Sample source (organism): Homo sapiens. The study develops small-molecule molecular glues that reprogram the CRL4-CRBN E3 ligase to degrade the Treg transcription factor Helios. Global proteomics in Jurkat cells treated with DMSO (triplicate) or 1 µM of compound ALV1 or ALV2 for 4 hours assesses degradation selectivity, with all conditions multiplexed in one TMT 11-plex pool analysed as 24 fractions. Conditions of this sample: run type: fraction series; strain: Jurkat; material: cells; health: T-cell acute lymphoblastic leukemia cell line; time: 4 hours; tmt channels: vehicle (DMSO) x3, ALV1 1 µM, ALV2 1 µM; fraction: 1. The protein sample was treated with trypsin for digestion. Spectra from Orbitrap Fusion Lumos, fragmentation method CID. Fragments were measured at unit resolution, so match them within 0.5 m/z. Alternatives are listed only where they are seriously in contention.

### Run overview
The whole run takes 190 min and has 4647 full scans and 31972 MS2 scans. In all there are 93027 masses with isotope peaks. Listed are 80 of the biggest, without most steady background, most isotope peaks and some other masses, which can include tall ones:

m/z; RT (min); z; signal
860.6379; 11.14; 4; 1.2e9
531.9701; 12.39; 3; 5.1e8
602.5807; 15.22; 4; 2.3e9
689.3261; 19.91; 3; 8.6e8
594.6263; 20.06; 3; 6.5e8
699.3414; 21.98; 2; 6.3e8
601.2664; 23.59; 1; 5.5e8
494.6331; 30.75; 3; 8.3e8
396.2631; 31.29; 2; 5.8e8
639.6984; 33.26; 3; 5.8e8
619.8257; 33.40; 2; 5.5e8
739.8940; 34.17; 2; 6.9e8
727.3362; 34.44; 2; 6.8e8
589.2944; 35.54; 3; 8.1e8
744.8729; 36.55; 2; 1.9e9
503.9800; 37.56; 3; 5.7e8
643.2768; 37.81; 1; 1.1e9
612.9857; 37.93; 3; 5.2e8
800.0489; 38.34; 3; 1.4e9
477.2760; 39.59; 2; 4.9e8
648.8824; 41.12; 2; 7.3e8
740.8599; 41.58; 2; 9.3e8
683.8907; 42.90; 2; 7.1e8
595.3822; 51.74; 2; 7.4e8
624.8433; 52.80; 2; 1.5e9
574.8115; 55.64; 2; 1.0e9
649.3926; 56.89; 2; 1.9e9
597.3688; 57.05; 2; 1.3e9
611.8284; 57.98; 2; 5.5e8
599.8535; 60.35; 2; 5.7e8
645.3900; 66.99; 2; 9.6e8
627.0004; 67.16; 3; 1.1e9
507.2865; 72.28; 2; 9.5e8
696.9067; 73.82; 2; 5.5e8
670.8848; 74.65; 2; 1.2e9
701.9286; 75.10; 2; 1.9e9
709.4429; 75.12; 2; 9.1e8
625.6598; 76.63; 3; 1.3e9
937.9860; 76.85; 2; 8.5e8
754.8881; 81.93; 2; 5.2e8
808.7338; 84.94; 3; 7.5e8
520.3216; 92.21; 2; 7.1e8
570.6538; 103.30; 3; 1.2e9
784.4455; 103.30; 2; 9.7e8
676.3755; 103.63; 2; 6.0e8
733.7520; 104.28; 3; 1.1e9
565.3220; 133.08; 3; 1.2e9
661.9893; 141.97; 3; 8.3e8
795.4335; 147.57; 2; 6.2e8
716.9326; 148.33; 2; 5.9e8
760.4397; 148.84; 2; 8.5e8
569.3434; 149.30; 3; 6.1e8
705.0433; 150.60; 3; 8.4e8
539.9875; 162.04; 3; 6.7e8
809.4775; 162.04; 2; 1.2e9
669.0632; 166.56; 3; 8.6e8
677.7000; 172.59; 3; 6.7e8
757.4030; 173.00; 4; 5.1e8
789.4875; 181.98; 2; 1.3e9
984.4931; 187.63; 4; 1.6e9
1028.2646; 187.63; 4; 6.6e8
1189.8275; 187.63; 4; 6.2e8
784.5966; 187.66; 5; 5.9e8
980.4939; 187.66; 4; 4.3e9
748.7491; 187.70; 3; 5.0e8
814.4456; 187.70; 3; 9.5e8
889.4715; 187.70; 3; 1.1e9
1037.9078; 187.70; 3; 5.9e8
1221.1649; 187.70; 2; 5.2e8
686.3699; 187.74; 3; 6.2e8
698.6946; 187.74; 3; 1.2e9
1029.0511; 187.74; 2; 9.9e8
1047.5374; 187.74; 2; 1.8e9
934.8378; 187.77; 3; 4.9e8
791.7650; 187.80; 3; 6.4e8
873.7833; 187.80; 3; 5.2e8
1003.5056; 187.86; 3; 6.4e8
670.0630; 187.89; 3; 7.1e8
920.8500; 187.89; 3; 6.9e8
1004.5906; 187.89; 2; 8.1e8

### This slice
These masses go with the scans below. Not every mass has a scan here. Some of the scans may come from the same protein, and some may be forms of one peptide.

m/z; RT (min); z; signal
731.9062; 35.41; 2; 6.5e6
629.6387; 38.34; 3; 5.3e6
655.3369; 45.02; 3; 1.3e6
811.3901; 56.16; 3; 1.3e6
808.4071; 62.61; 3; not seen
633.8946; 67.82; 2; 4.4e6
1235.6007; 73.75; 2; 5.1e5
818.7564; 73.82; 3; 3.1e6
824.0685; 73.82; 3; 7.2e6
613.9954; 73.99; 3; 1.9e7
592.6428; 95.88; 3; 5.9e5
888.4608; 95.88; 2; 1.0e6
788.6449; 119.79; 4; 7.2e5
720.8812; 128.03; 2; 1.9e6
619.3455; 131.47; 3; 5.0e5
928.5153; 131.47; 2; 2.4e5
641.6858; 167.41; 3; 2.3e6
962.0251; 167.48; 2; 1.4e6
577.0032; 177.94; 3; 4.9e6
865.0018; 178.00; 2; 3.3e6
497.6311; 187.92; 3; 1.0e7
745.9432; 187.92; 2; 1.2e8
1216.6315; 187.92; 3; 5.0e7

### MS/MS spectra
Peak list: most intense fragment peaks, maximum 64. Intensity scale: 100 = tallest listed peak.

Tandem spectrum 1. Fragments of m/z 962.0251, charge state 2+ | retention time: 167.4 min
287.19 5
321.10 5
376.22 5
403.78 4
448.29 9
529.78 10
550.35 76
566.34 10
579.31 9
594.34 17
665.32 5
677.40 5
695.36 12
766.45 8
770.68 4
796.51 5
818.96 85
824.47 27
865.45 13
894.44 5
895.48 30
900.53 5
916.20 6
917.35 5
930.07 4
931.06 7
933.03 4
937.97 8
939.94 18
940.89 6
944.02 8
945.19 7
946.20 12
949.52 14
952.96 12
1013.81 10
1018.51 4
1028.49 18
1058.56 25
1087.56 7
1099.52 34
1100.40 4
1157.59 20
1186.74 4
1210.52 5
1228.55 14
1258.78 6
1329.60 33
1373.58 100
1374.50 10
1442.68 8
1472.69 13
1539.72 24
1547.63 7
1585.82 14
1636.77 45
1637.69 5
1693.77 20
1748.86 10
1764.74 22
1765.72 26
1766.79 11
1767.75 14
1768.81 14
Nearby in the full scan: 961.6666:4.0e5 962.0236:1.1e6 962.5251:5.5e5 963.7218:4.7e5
Candidate: (tmt)-GPPITEAYVTDVLYR
Estimated probability: 99%
Peak annotations: 287.19 -> b(1), 321.10 -> y(2)-NH3, 550.35 -> y(4) or y(9)²⁺, 566.34 -> a(4), 594.34 -> b(4), 665.32 -> y(5), 677.40 -> b(5)-H2O, 695.36 -> b(5), 766.45 -> y(6), 796.51 -> a(6), 818.96 -> y(14)²⁺, 824.47 -> b(6), 865.45 -> y(7), 895.48 -> b(7), 952.96 -> parent-H2O²⁺, 1028.49 -> y(8), 1058.56 -> b(8), 1099.52 -> y(9), 1100.40 -> y(9) isotope, 1157.59 -> b(9), 1210.52 -> y(10)-H2O, 1228.55 -> y(10), 1258.78 -> b(10), 1329.60 -> y(11), 1373.58 -> b(11), 1374.50 -> b(11) isotope, 1442.68 -> y(12), 1472.69 -> b(12), 1539.72 -> y(13), 1585.82 -> b(13), 1636.77 -> y(14), 1637.69 -> y(14) isotope, 1748.86 -> b(14)

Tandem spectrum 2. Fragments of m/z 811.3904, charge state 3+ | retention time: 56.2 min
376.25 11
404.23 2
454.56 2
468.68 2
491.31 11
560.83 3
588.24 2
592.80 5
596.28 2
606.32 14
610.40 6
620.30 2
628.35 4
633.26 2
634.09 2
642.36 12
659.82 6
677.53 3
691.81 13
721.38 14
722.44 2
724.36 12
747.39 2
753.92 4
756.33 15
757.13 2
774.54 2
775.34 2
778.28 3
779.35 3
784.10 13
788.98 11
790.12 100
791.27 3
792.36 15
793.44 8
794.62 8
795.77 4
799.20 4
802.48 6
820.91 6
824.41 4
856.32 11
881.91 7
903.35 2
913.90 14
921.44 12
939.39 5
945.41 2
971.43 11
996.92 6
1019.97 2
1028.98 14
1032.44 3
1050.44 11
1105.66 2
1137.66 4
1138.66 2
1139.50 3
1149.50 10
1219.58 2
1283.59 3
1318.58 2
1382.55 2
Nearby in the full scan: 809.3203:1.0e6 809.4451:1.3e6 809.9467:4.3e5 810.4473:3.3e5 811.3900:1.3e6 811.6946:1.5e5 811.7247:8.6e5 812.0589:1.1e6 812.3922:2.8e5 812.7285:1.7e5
Candidate: (tmt)-YREEEM(ox)TVVEEADDDK(tmt)
Estimated probability: 99%
Peak annotations: 376.25 -> y(1), 468.68 -> b(5)²⁺, 491.31 -> y(2), 588.24 -> y(3)-H2O, 592.80 -> b(7)²⁺, 606.32 -> y(3), 642.36 -> b(8)²⁺, 691.81 -> b(9)²⁺, 721.38 -> y(4), 722.44 -> y(4) isotope, 747.39 -> b(10)-H2O²⁺, 756.33 -> b(10)²⁺, 792.36 -> y(5), 793.44 -> y(5) isotope, 820.91 -> b(11)²⁺, 856.32 -> b(12)²⁺, 903.35 -> y(6)-H2O, 913.90 -> b(13)²⁺, 921.44 -> y(6), 971.43 -> b(14)²⁺, 1028.98 -> b(15)²⁺, 1032.44 -> y(7)-H2O, 1050.44 -> y(7), 1149.50 -> y(8), 1283.59 -> b(8), 1382.55 -> b(9)

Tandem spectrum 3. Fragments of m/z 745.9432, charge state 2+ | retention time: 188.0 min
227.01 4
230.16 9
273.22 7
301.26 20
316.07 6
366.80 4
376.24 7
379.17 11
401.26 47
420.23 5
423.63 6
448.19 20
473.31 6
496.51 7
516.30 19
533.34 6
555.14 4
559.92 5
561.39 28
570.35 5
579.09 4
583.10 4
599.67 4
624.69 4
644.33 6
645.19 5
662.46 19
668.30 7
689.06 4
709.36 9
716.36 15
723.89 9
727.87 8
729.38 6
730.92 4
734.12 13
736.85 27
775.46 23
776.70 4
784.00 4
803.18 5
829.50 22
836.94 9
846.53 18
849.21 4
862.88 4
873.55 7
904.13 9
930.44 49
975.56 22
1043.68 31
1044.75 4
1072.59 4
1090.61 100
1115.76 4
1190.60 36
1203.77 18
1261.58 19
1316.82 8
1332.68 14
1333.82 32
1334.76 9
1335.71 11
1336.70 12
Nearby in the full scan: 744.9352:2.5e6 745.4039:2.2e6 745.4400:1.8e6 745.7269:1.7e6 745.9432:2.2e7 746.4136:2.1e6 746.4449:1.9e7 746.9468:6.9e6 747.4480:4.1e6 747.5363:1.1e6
Candidate: (tmt)-AFLTLAEDILR
Estimated probability: 99%
Peak annotations: 273.22 -> a(1), 301.26 -> b(1), 401.26 -> y(3), 420.23 -> a(2), 448.19 -> b(2), 516.30 -> y(4), 533.34 -> a(3), 561.39 -> b(3), 644.33 -> b(4)-H2O, 662.46 -> b(4), 716.36 -> y(6), 736.85 -> parent-H2O²⁺, 775.46 -> b(5), 829.50 -> y(7), 846.53 -> b(6), 930.44 -> y(8), 975.56 -> b(7), 1043.68 -> y(9), 1044.75 -> y(9) isotope, 1072.59 -> b(8)-H2O, 1090.61 -> b(8), 1190.60 -> y(10), 1203.77 -> b(9), 1316.82 -> b(10)

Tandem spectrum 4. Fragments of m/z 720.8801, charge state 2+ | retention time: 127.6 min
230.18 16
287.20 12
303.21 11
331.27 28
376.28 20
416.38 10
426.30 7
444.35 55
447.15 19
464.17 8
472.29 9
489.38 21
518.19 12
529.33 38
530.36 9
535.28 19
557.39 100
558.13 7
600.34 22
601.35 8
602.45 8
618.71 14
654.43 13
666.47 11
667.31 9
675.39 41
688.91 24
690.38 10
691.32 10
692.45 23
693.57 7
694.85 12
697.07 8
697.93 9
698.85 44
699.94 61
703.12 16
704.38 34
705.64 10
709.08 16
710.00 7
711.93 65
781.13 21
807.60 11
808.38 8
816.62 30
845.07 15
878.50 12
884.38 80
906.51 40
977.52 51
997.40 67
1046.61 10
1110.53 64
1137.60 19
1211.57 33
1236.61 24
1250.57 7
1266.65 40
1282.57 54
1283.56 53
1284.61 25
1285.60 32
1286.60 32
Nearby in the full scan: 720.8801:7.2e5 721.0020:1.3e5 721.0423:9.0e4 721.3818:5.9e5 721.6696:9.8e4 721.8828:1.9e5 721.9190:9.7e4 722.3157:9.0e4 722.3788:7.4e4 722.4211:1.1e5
Candidate: (tmt)-TLLYWAC(cam)ER
Estimated probability: 99%
Peak annotations: 287.20 -> y(2)-NH3, 303.21 -> a(1), 331.27 -> b(1), 416.38 -> a(2), 426.30 -> b(2)-H2O, 444.35 -> b(2), 447.15 -> y(3)-NH3, 464.17 -> y(3), 518.19 -> y(4)-NH3, 529.33 -> a(3), 535.28 -> y(4), 557.39 -> b(3), 692.45 -> a(4), 711.93 -> parent-H2O²⁺, 878.50 -> a(5), 884.38 -> y(6), 906.51 -> b(5), 977.52 -> b(6), 997.40 -> y(7), 1110.53 -> y(8), 1137.60 -> b(7), 1266.65 -> b(8)

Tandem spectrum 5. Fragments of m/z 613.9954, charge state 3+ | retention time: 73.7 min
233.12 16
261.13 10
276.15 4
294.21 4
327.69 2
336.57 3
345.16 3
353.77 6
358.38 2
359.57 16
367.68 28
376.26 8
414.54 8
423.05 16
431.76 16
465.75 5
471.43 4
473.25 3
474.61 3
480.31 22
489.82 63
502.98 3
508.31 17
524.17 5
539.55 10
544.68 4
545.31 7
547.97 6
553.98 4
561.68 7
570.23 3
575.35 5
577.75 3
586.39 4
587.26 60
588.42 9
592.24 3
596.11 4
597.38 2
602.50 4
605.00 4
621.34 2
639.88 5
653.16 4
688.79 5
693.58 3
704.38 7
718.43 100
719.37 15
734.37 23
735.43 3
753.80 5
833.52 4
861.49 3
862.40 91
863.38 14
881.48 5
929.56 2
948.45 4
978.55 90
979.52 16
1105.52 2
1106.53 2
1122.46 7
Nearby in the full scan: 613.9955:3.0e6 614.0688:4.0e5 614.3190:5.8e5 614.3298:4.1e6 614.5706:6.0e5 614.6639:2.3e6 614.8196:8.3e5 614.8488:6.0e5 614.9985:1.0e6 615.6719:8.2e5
Candidate: (tmt)-ENNFQPYPLPHVR
Estimated probability: 99%
Peak annotations: 359.57 -> y(6)²⁺, 367.68 -> b(4)²⁺, 431.76 -> b(5)²⁺, 473.25 -> b(2), 480.31 -> b(6)²⁺, 489.82 -> y(8)²⁺, 508.31 -> y(4), 553.98 -> y(9)²⁺, 570.23 -> b(3)-NH3, 587.26 -> b(3), 588.42 -> b(3) isotope, 621.34 -> y(5), 718.43 -> y(6), 719.37 -> y(6) isotope, 734.37 -> b(4), 735.43 -> b(4) isotope, 833.52 -> b(12)²⁺, 862.40 -> b(5), 863.38 -> b(5) isotope, 881.48 -> y(7), 978.55 -> y(8), 979.52 -> y(8) isotope, 1105.52 -> b(7)-NH3, 1106.53 -> y(9), 1122.46 -> b(7)

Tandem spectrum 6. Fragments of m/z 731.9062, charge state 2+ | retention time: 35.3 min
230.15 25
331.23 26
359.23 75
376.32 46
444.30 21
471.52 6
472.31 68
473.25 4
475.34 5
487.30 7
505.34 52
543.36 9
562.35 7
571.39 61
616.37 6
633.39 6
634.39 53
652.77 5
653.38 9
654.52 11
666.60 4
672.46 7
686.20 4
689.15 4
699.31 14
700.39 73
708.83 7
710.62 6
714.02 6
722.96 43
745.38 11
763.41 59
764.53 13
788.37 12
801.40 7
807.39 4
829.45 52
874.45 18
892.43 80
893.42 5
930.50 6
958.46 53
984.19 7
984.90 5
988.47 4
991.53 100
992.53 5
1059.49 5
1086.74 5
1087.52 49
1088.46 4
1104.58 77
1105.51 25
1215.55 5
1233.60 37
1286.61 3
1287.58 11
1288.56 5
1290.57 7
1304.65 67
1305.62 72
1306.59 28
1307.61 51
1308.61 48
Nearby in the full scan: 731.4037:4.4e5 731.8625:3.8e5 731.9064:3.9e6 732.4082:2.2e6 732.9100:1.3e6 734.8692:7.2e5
Candidate: (tmt)-EIVEEEEK(tmt)
Estimated probability: 99%
Peak annotations: 331.23 -> a(1), 359.23 -> b(1), 376.32 -> y(1), 444.30 -> a(2), 472.31 -> b(2), 473.25 -> b(2) isotope, 505.34 -> y(2), 543.36 -> a(3), 571.39 -> b(3), 616.37 -> y(3)-H2O, 634.39 -> y(3), 672.46 -> a(4), 700.39 -> b(4), 722.96 -> parent-H2O²⁺, 745.38 -> y(4)-H2O, 763.41 -> y(4), 764.53 -> y(4) isotope, 801.40 -> a(5), 829.45 -> b(5), 874.45 -> y(5)-H2O, 892.43 -> y(5), 893.42 -> y(5) isotope, 930.50 -> a(6), 958.46 -> b(6), 991.53 -> y(6), 992.53 -> y(6) isotope, 1059.49 -> a(7), 1086.74 -> y(7)-H2O, 1087.52 -> b(7), 1088.46 -> b(7) isotope, 1104.58 -> y(7), 1105.51 -> y(7) isotope

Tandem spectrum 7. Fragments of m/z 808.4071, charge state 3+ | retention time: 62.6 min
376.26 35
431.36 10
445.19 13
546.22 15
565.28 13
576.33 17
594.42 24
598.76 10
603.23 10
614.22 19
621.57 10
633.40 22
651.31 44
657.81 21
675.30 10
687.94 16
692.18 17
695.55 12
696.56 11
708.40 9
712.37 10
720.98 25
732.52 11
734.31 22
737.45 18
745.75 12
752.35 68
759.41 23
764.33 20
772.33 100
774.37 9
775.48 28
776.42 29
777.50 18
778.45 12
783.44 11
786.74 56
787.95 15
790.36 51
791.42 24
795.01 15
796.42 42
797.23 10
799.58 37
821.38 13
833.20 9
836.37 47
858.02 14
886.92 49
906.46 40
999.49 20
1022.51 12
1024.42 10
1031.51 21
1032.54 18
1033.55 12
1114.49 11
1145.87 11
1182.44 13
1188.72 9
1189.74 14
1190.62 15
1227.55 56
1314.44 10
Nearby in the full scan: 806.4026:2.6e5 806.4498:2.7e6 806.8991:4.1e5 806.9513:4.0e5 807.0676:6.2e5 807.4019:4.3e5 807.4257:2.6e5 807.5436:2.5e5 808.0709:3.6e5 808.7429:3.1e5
Candidate: (tmt)-EPNSENVDISSGGGVTGW(diox)K(tmt)
Estimated probability: 90%
Peak annotations: 376.26 -> y(1), 576.33 -> y(2)-H2O, 594.42 -> y(2), 598.76 -> y(10)²⁺, 614.22 -> b(9)²⁺, 633.40 -> y(3)-H2O, 651.31 -> y(3), 657.81 -> b(10)²⁺, 720.98 -> b(12)-H2O²⁺, 734.31 -> y(4)-H2O, 752.35 -> y(4), 786.74 -> b(14)²⁺, 836.37 -> b(15)²⁺, 886.92 -> b(16)²⁺, 906.46 -> b(17)-H2O²⁺, 999.49 -> b(7), 1022.51 -> y(8), 1114.49 -> b(8), 1227.55 -> b(9), 1314.44 -> b(10)

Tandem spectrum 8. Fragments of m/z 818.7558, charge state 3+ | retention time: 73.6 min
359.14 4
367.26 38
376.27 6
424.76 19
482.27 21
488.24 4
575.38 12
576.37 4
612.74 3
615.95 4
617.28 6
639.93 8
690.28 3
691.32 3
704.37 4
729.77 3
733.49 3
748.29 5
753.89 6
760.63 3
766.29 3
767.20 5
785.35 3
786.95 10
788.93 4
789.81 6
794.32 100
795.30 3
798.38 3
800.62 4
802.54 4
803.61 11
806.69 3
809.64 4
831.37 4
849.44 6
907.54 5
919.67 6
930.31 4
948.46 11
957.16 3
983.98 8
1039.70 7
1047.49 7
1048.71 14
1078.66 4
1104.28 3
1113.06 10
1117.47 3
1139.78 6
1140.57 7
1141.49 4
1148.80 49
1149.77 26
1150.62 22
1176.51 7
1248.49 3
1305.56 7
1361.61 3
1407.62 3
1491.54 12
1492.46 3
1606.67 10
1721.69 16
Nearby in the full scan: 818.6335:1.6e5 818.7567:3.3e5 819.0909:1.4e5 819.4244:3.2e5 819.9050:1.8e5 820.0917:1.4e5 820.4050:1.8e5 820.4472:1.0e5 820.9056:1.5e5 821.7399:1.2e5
Candidate: (tmt)-EEEMTVVEEADDDK(tmt)K(tmt)
Estimated probability: 99%
Peak annotations: 359.14 -> b(1), 367.26 -> y(2)²⁺, 376.27 -> y(1), 424.76 -> y(3)²⁺, 482.27 -> y(4)²⁺, 488.24 -> b(2), 575.38 -> y(6)²⁺, 617.28 -> b(3), 639.93 -> y(7)²⁺, 704.37 -> y(8)²⁺, 733.49 -> y(2), 748.29 -> b(4), 753.89 -> y(9)²⁺, 803.61 -> y(10)²⁺, 831.37 -> b(5)-H2O, 849.44 -> b(5), 919.67 -> y(12)²⁺, 930.31 -> b(6)-H2O, 948.46 -> b(6), 983.98 -> y(13)²⁺, 1047.49 -> b(7), 1048.71 -> y(14)²⁺, 1078.66 -> y(5), 1176.51 -> b(8), 1305.56 -> b(9), 1407.62 -> y(8), 1491.54 -> b(11), 1492.46 -> b(11) isotope, 1606.67 -> b(12), 1721.69 -> b(13)

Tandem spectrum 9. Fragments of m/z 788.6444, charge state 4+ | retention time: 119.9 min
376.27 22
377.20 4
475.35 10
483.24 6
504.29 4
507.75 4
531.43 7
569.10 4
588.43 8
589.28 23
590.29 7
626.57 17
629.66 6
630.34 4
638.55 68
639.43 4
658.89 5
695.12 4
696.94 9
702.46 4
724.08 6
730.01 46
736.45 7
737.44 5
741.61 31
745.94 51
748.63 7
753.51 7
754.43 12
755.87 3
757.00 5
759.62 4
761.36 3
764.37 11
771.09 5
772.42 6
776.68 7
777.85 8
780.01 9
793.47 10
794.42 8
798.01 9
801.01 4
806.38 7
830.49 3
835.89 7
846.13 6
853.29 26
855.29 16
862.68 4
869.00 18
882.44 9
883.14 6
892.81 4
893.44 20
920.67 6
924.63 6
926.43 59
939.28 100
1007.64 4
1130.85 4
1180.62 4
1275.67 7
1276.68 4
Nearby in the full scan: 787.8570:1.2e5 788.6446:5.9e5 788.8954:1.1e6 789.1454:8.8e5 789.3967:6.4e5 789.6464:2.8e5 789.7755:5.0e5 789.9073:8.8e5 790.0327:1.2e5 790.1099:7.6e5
Candidate: (tmt)-LMYEHNLQRTAC(cam)NM(ox)TYGSFGGVK(tmt)
Estimated probability: 65%
Alternatives: (tmt)-LM(ox)YEHNLQRTAC(cam)NMTYGSFGGVK(tmt), 20%; something unlisted, 15%
Peak annotations for the first candidate: 376.27 -> y(1), 377.20 -> y(1) isotope, 475.35 -> y(2), 589.28 -> y(4), 590.29 -> y(4) isotope, 736.45 -> y(5), 855.29 -> b(19)³⁺, 893.44 -> b(21)³⁺ or y(21)³⁺, 926.43 -> b(22)³⁺

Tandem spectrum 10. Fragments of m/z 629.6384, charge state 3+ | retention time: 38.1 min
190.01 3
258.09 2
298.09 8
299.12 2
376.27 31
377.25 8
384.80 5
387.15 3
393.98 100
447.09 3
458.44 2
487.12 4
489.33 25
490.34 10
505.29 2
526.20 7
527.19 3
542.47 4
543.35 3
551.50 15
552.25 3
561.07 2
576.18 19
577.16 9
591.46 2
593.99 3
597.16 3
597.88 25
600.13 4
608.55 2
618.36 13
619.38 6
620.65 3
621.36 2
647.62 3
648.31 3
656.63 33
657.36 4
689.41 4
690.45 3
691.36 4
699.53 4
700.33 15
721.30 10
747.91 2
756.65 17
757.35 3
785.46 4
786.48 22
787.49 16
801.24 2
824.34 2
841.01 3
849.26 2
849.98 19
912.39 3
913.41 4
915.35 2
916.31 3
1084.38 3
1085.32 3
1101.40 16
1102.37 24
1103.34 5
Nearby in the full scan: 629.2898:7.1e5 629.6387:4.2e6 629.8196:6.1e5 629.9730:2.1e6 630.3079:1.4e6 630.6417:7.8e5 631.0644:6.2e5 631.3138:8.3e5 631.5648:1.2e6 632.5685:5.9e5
Candidate: (ac)-M(ox)EQEPQNGEPAEIK(tmt)
Estimated probability: 99%
Peak annotations: 190.01 -> b(1), 376.27 -> y(1), 377.25 -> y(1) isotope, 393.98 -> y(5)²⁺, 447.09 -> b(3), 489.33 -> y(2), 490.34 -> y(2) isotope, 551.50 -> b(9)²⁺, 576.18 -> b(4), 577.16 -> b(4) isotope, 618.36 -> y(3), 619.38 -> y(3) isotope, 656.63 -> y(10)²⁺, 689.41 -> y(4), 721.30 -> y(11)²⁺, 756.65 -> b(13)²⁺, 786.48 -> y(5), 801.24 -> b(6), 915.35 -> b(7), 1084.38 -> b(9)-NH3, 1101.40 -> b(9)

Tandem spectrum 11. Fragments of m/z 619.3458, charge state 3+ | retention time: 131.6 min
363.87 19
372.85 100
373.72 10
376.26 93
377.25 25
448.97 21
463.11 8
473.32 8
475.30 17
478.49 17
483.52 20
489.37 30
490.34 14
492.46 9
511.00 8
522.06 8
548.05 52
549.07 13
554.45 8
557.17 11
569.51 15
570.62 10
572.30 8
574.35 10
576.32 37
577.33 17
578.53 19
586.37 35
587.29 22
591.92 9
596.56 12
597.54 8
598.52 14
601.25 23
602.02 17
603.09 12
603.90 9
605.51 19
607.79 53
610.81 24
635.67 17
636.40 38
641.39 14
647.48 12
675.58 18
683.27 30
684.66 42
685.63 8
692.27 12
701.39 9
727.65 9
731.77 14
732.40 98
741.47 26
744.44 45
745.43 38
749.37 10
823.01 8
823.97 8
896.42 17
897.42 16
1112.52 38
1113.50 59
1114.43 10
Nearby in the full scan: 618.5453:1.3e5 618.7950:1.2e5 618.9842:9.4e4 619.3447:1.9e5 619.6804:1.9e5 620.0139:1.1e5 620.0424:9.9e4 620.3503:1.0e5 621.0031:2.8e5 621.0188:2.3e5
Candidate: (tmt)-QLDYFSEPASLK(tmt)
Estimated probability: 99%
Peak annotations: 372.85 -> y(5)²⁺, 376.26 -> y(1), 377.25 -> y(1) isotope, 489.37 -> y(2), 492.46 -> b(6)²⁺, 548.05 -> b(7)-H2O²⁺, 554.45 -> y(8)²⁺, 576.32 -> y(3), 577.33 -> y(3) isotope, 586.37 -> b(3), 605.51 -> b(8)²⁺, 647.48 -> y(4), 684.66 -> b(10)²⁺, 744.44 -> y(5), 749.37 -> b(4), 896.42 -> b(5), 1112.52 -> b(7)

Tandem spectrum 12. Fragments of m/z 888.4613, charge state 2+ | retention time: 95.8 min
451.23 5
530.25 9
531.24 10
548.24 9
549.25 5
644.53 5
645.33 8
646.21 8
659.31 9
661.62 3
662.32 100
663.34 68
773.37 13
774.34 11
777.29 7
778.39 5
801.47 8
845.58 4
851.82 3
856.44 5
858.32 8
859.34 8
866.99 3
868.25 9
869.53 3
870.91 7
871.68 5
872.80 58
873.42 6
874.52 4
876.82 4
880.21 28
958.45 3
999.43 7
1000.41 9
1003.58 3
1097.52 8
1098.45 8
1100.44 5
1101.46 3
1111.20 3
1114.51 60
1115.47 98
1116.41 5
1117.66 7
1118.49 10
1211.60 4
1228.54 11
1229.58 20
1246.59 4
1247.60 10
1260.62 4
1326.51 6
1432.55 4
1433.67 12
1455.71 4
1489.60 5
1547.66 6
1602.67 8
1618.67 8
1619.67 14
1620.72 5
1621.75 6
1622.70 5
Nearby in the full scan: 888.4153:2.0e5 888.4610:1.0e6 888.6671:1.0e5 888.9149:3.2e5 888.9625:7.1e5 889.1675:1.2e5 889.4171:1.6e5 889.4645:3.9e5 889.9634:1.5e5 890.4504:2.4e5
Candidate: (tmt)-NGEENIIDNPYLR
Estimated probability: 99%
Peak annotations: 451.23 -> y(3), 530.25 -> b(3), 531.24 -> y(4)-NH3, 548.24 -> y(4), 645.33 -> y(5)-NH3, 659.31 -> b(4), 662.32 -> y(5), 773.37 -> b(5), 777.29 -> y(6), 858.32 -> a(6), 873.42 -> y(7)-NH3, 874.52 -> y(7)-NH3 isotope, 999.43 -> b(7), 1003.58 -> y(8), 1097.52 -> b(8)-NH3, 1100.44 -> y(9)-NH3, 1101.46 -> y(9)-NH3 isotope, 1114.51 -> b(8), 1117.66 -> y(9), 1211.60 -> b(9)-NH3, 1228.54 -> b(9), 1229.58 -> y(10)-NH3, 1246.59 -> y(10)

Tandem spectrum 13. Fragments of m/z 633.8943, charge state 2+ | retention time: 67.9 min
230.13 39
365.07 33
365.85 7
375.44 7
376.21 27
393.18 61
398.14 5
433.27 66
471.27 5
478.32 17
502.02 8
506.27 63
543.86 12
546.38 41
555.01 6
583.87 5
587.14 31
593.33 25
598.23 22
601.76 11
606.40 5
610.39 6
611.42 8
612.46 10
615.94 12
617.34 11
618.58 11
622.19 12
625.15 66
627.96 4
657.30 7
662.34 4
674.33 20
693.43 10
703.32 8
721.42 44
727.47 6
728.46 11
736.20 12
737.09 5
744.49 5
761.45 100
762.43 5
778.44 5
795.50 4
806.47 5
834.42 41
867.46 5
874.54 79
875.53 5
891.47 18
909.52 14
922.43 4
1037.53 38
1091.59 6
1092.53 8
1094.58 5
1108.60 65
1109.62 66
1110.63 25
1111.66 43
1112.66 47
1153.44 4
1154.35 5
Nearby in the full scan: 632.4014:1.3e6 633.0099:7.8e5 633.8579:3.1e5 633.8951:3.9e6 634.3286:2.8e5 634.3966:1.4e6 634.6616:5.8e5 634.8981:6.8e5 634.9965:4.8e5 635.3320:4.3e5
Candidate: (tmt)-YISQLGK(tmt)
Estimated probability: 99%
Peak annotations: 365.07 -> a(1), 376.21 -> y(1), 393.18 -> b(1), 433.27 -> y(2), 478.32 -> a(2), 506.27 -> b(2), 546.38 -> y(3), 593.33 -> b(3), 625.15 -> parent-H2O²⁺, 657.30 -> y(4)-NH3, 674.33 -> y(4), 693.43 -> a(4), 703.32 -> b(4)-H2O, 721.42 -> b(4), 744.49 -> y(5)-NH3, 761.45 -> y(5), 762.43 -> y(5) isotope, 806.47 -> a(5), 834.42 -> b(5), 874.54 -> y(6), 875.53 -> y(6) isotope, 891.47 -> b(6)

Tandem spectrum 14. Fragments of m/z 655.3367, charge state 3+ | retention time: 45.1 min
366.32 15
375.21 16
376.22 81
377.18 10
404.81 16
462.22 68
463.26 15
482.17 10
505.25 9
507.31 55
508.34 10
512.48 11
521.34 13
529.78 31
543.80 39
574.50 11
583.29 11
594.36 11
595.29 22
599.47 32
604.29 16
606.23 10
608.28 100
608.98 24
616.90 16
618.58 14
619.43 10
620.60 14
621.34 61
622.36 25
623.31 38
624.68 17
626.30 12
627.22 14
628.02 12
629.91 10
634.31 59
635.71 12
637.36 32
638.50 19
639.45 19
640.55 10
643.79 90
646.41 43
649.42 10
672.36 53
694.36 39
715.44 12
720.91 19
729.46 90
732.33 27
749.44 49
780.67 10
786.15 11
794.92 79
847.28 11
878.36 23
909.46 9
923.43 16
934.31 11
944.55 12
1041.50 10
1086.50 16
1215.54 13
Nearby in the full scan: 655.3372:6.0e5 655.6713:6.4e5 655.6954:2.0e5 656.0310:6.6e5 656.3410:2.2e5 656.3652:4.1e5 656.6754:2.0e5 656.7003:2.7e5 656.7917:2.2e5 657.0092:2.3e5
Candidate: (tmt)-DHLVNDYEQNMK(tmt)
Estimated probability: 99%
Peak annotations: 375.21 -> y(4)²⁺, 376.22 -> y(1), 377.18 -> y(1) isotope, 404.81 -> b(5)²⁺, 462.22 -> b(6)²⁺, 482.17 -> b(2), 507.31 -> y(2), 508.34 -> y(2) isotope, 521.34 -> y(6)²⁺, 543.80 -> b(7)²⁺, 595.29 -> b(3), 599.47 -> b(8)-H2O²⁺, 604.29 -> y(3)-NH3, 608.28 -> b(8)²⁺, 621.34 -> y(3), 622.36 -> y(3) isotope, 635.71 -> y(8)²⁺, 649.42 -> parent-H2O³⁺, 672.36 -> b(9)²⁺, 694.36 -> b(4), 729.46 -> b(10)²⁺, 732.33 -> y(4)-NH3, 749.44 -> y(4), 794.92 -> b(11)²⁺, 878.36 -> y(5), 923.43 -> b(6), 1041.50 -> y(6), 1086.50 -> b(7), 1215.54 -> b(8)

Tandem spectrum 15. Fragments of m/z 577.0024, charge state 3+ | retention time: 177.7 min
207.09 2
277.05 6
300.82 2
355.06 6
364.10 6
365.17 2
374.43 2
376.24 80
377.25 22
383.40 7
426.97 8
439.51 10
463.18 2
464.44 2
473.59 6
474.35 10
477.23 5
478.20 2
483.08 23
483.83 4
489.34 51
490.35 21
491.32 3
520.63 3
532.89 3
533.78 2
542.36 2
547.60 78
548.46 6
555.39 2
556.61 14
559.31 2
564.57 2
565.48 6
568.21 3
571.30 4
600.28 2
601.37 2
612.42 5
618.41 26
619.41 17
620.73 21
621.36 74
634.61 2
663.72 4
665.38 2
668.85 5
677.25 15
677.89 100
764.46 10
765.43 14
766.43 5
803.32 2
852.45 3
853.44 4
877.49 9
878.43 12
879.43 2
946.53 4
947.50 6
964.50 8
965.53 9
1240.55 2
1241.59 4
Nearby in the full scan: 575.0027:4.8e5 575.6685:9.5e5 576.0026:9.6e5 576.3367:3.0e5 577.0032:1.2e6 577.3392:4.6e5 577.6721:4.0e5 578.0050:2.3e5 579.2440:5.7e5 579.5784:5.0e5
Candidate: (tmt)-FNSSVLSFEIK(tmt)
Estimated probability: 99%
Peak annotations: 376.24 -> y(1), 383.40 -> y(4)²⁺, 426.97 -> y(5)²⁺, 439.51 -> b(6)²⁺, 483.08 -> b(7)²⁺ or y(6)²⁺, 489.34 -> y(2), 490.35 -> y(2) isotope, 532.89 -> y(7)²⁺, 547.60 -> b(8)-H2O²⁺, 556.61 -> b(8)²⁺, 600.28 -> y(3)-H2O, 618.41 -> y(3), 620.73 -> b(9)²⁺, 665.38 -> b(4), 677.25 -> b(10)²⁺ or y(10)²⁺, 764.46 -> b(5), 765.43 -> y(4), 766.43 -> y(4) isotope, 852.45 -> y(5), 877.49 -> b(6), 946.53 -> b(7)-H2O, 964.50 -> b(7), 965.53 -> y(6), 1240.55 -> b(9)

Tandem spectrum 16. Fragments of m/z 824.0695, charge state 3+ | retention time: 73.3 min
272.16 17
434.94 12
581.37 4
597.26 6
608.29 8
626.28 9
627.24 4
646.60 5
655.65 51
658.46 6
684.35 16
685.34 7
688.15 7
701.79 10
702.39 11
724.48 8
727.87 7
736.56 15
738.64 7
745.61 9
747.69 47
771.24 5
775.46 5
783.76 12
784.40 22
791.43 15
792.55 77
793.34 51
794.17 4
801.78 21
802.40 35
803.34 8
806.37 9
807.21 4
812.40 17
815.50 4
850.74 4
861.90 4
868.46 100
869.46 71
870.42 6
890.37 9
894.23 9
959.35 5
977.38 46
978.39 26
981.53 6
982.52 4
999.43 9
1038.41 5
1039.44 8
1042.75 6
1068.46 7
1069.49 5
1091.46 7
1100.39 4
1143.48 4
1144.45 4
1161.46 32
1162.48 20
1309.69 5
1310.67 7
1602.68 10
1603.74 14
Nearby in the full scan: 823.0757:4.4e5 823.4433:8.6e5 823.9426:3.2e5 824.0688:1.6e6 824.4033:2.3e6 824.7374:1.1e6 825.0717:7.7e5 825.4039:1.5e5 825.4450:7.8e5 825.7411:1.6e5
Candidate: (tmt)-ADGGTGDSSPSPGSSLPSPLSDPR
Estimated probability: 99%
Peak annotations: 272.16 -> y(2), 434.94 -> y(8)²⁺, 655.65 -> y(13)²⁺, 658.46 -> b(13)²⁺, 684.35 -> y(6), 685.34 -> y(6) isotope, 701.79 -> b(14)²⁺, 736.56 -> b(15)-H2O²⁺, 745.61 -> b(15)²⁺, 747.69 -> y(15)²⁺, 771.24 -> y(7), 801.78 -> b(16)²⁺, 868.46 -> y(8), 869.46 -> y(8) isotope, 890.37 -> b(8), 894.23 -> b(18)²⁺, 959.35 -> b(9)-H2O, 977.38 -> b(9), 978.39 -> b(9) isotope, 981.53 -> y(9), 982.52 -> y(9) isotope, 999.43 -> y(21)²⁺ or b(20)²⁺, 1042.75 -> b(21)²⁺, 1068.46 -> y(10), 1069.49 -> y(10) isotope, 1143.48 -> b(11)-H2O, 1161.46 -> b(11), 1162.48 -> b(11) isotope, 1309.69 -> y(13), 1602.68 -> b(16)

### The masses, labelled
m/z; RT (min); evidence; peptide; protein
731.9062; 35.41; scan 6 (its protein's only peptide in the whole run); (tmt)-EIVEEEEK(tmt); PDE3B (rests on one peptide)
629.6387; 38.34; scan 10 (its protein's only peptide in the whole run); (ac)-M(ox)EQEPQNGEPAEIK(tmt); SPART (rests on one peptide)
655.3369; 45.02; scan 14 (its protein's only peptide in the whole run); (tmt)-DHLVNDYEQNMK(tmt); CEP112 (rests on one peptide)
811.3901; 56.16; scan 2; (tmt)-YREEEM(ox)TVVEEADDDK(tmt); CTNNBL1
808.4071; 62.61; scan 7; (tmt)-EPNSENVDISSGGGVTGW(diox)K(tmt); RAB10
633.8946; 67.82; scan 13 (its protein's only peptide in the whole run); (tmt)-YISQLGK(tmt); JAK3 (rests on one peptide)
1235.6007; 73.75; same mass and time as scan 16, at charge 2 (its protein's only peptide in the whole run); (tmt)-ADGGTGDSSPSPGSSLPSPLSDPR; BICD2 (rests on one peptide)
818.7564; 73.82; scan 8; (tmt)-EEEMTVVEEADDDK(tmt)K(tmt); CTNNBL1
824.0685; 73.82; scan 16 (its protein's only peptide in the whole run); (tmt)-ADGGTGDSSPSPGSSLPSPLSDPR; BICD2 (rests on one peptide)
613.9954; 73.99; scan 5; (tmt)-ENNFQPYPLPHVR; CLK3
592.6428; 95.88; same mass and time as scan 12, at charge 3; (tmt)-NGEENIIDNPYLR; TAF8
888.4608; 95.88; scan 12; (tmt)-NGEENIIDNPYLR; TAF8
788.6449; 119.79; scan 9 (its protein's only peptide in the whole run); (tmt)-LMYEHNLQRTAC(cam)NM(ox)TYGSFGGVK(tmt) (site uncertain); BBS9 (rests on one peptide)
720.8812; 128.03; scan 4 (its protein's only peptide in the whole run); (tmt)-TLLYWAC(cam)ER; TMEM102 (rests on one peptide)
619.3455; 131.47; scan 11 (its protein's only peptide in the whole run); (tmt)-QLDYFSEPASLK(tmt); TTC3 (rests on one peptide)
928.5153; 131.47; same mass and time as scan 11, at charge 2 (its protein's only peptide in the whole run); (tmt)-QLDYFSEPASLK(tmt); TTC3 (rests on one peptide)
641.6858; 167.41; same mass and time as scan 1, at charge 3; (tmt)-GPPITEAYVTDVLYR; SMG1
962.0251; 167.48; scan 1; (tmt)-GPPITEAYVTDVLYR; SMG1
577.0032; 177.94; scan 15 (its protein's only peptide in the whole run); (tmt)-FNSSVLSFEIK(tmt); TIFA (rests on one peptide)
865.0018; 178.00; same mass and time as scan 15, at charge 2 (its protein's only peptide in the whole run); (tmt)-FNSSVLSFEIK(tmt); TIFA (rests on one peptide)
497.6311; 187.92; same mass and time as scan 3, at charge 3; (tmt)-AFLTLAEDILR; RAB10
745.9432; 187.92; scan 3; (tmt)-AFLTLAEDILR; RAB10
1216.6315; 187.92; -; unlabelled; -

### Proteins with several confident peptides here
- Scans 2 and 8: 2 peptides of Beta-catenin-like protein 1 (CTNNBL1, Q8WYA6). These scans cover residues 41-57 of its 563 residues.
- Scans 3 and 7: 2 peptides of Ras-related protein Rab-10 (RAB10, P61026). These scans cover residues 162-172 and 178-196 of its 200 residues.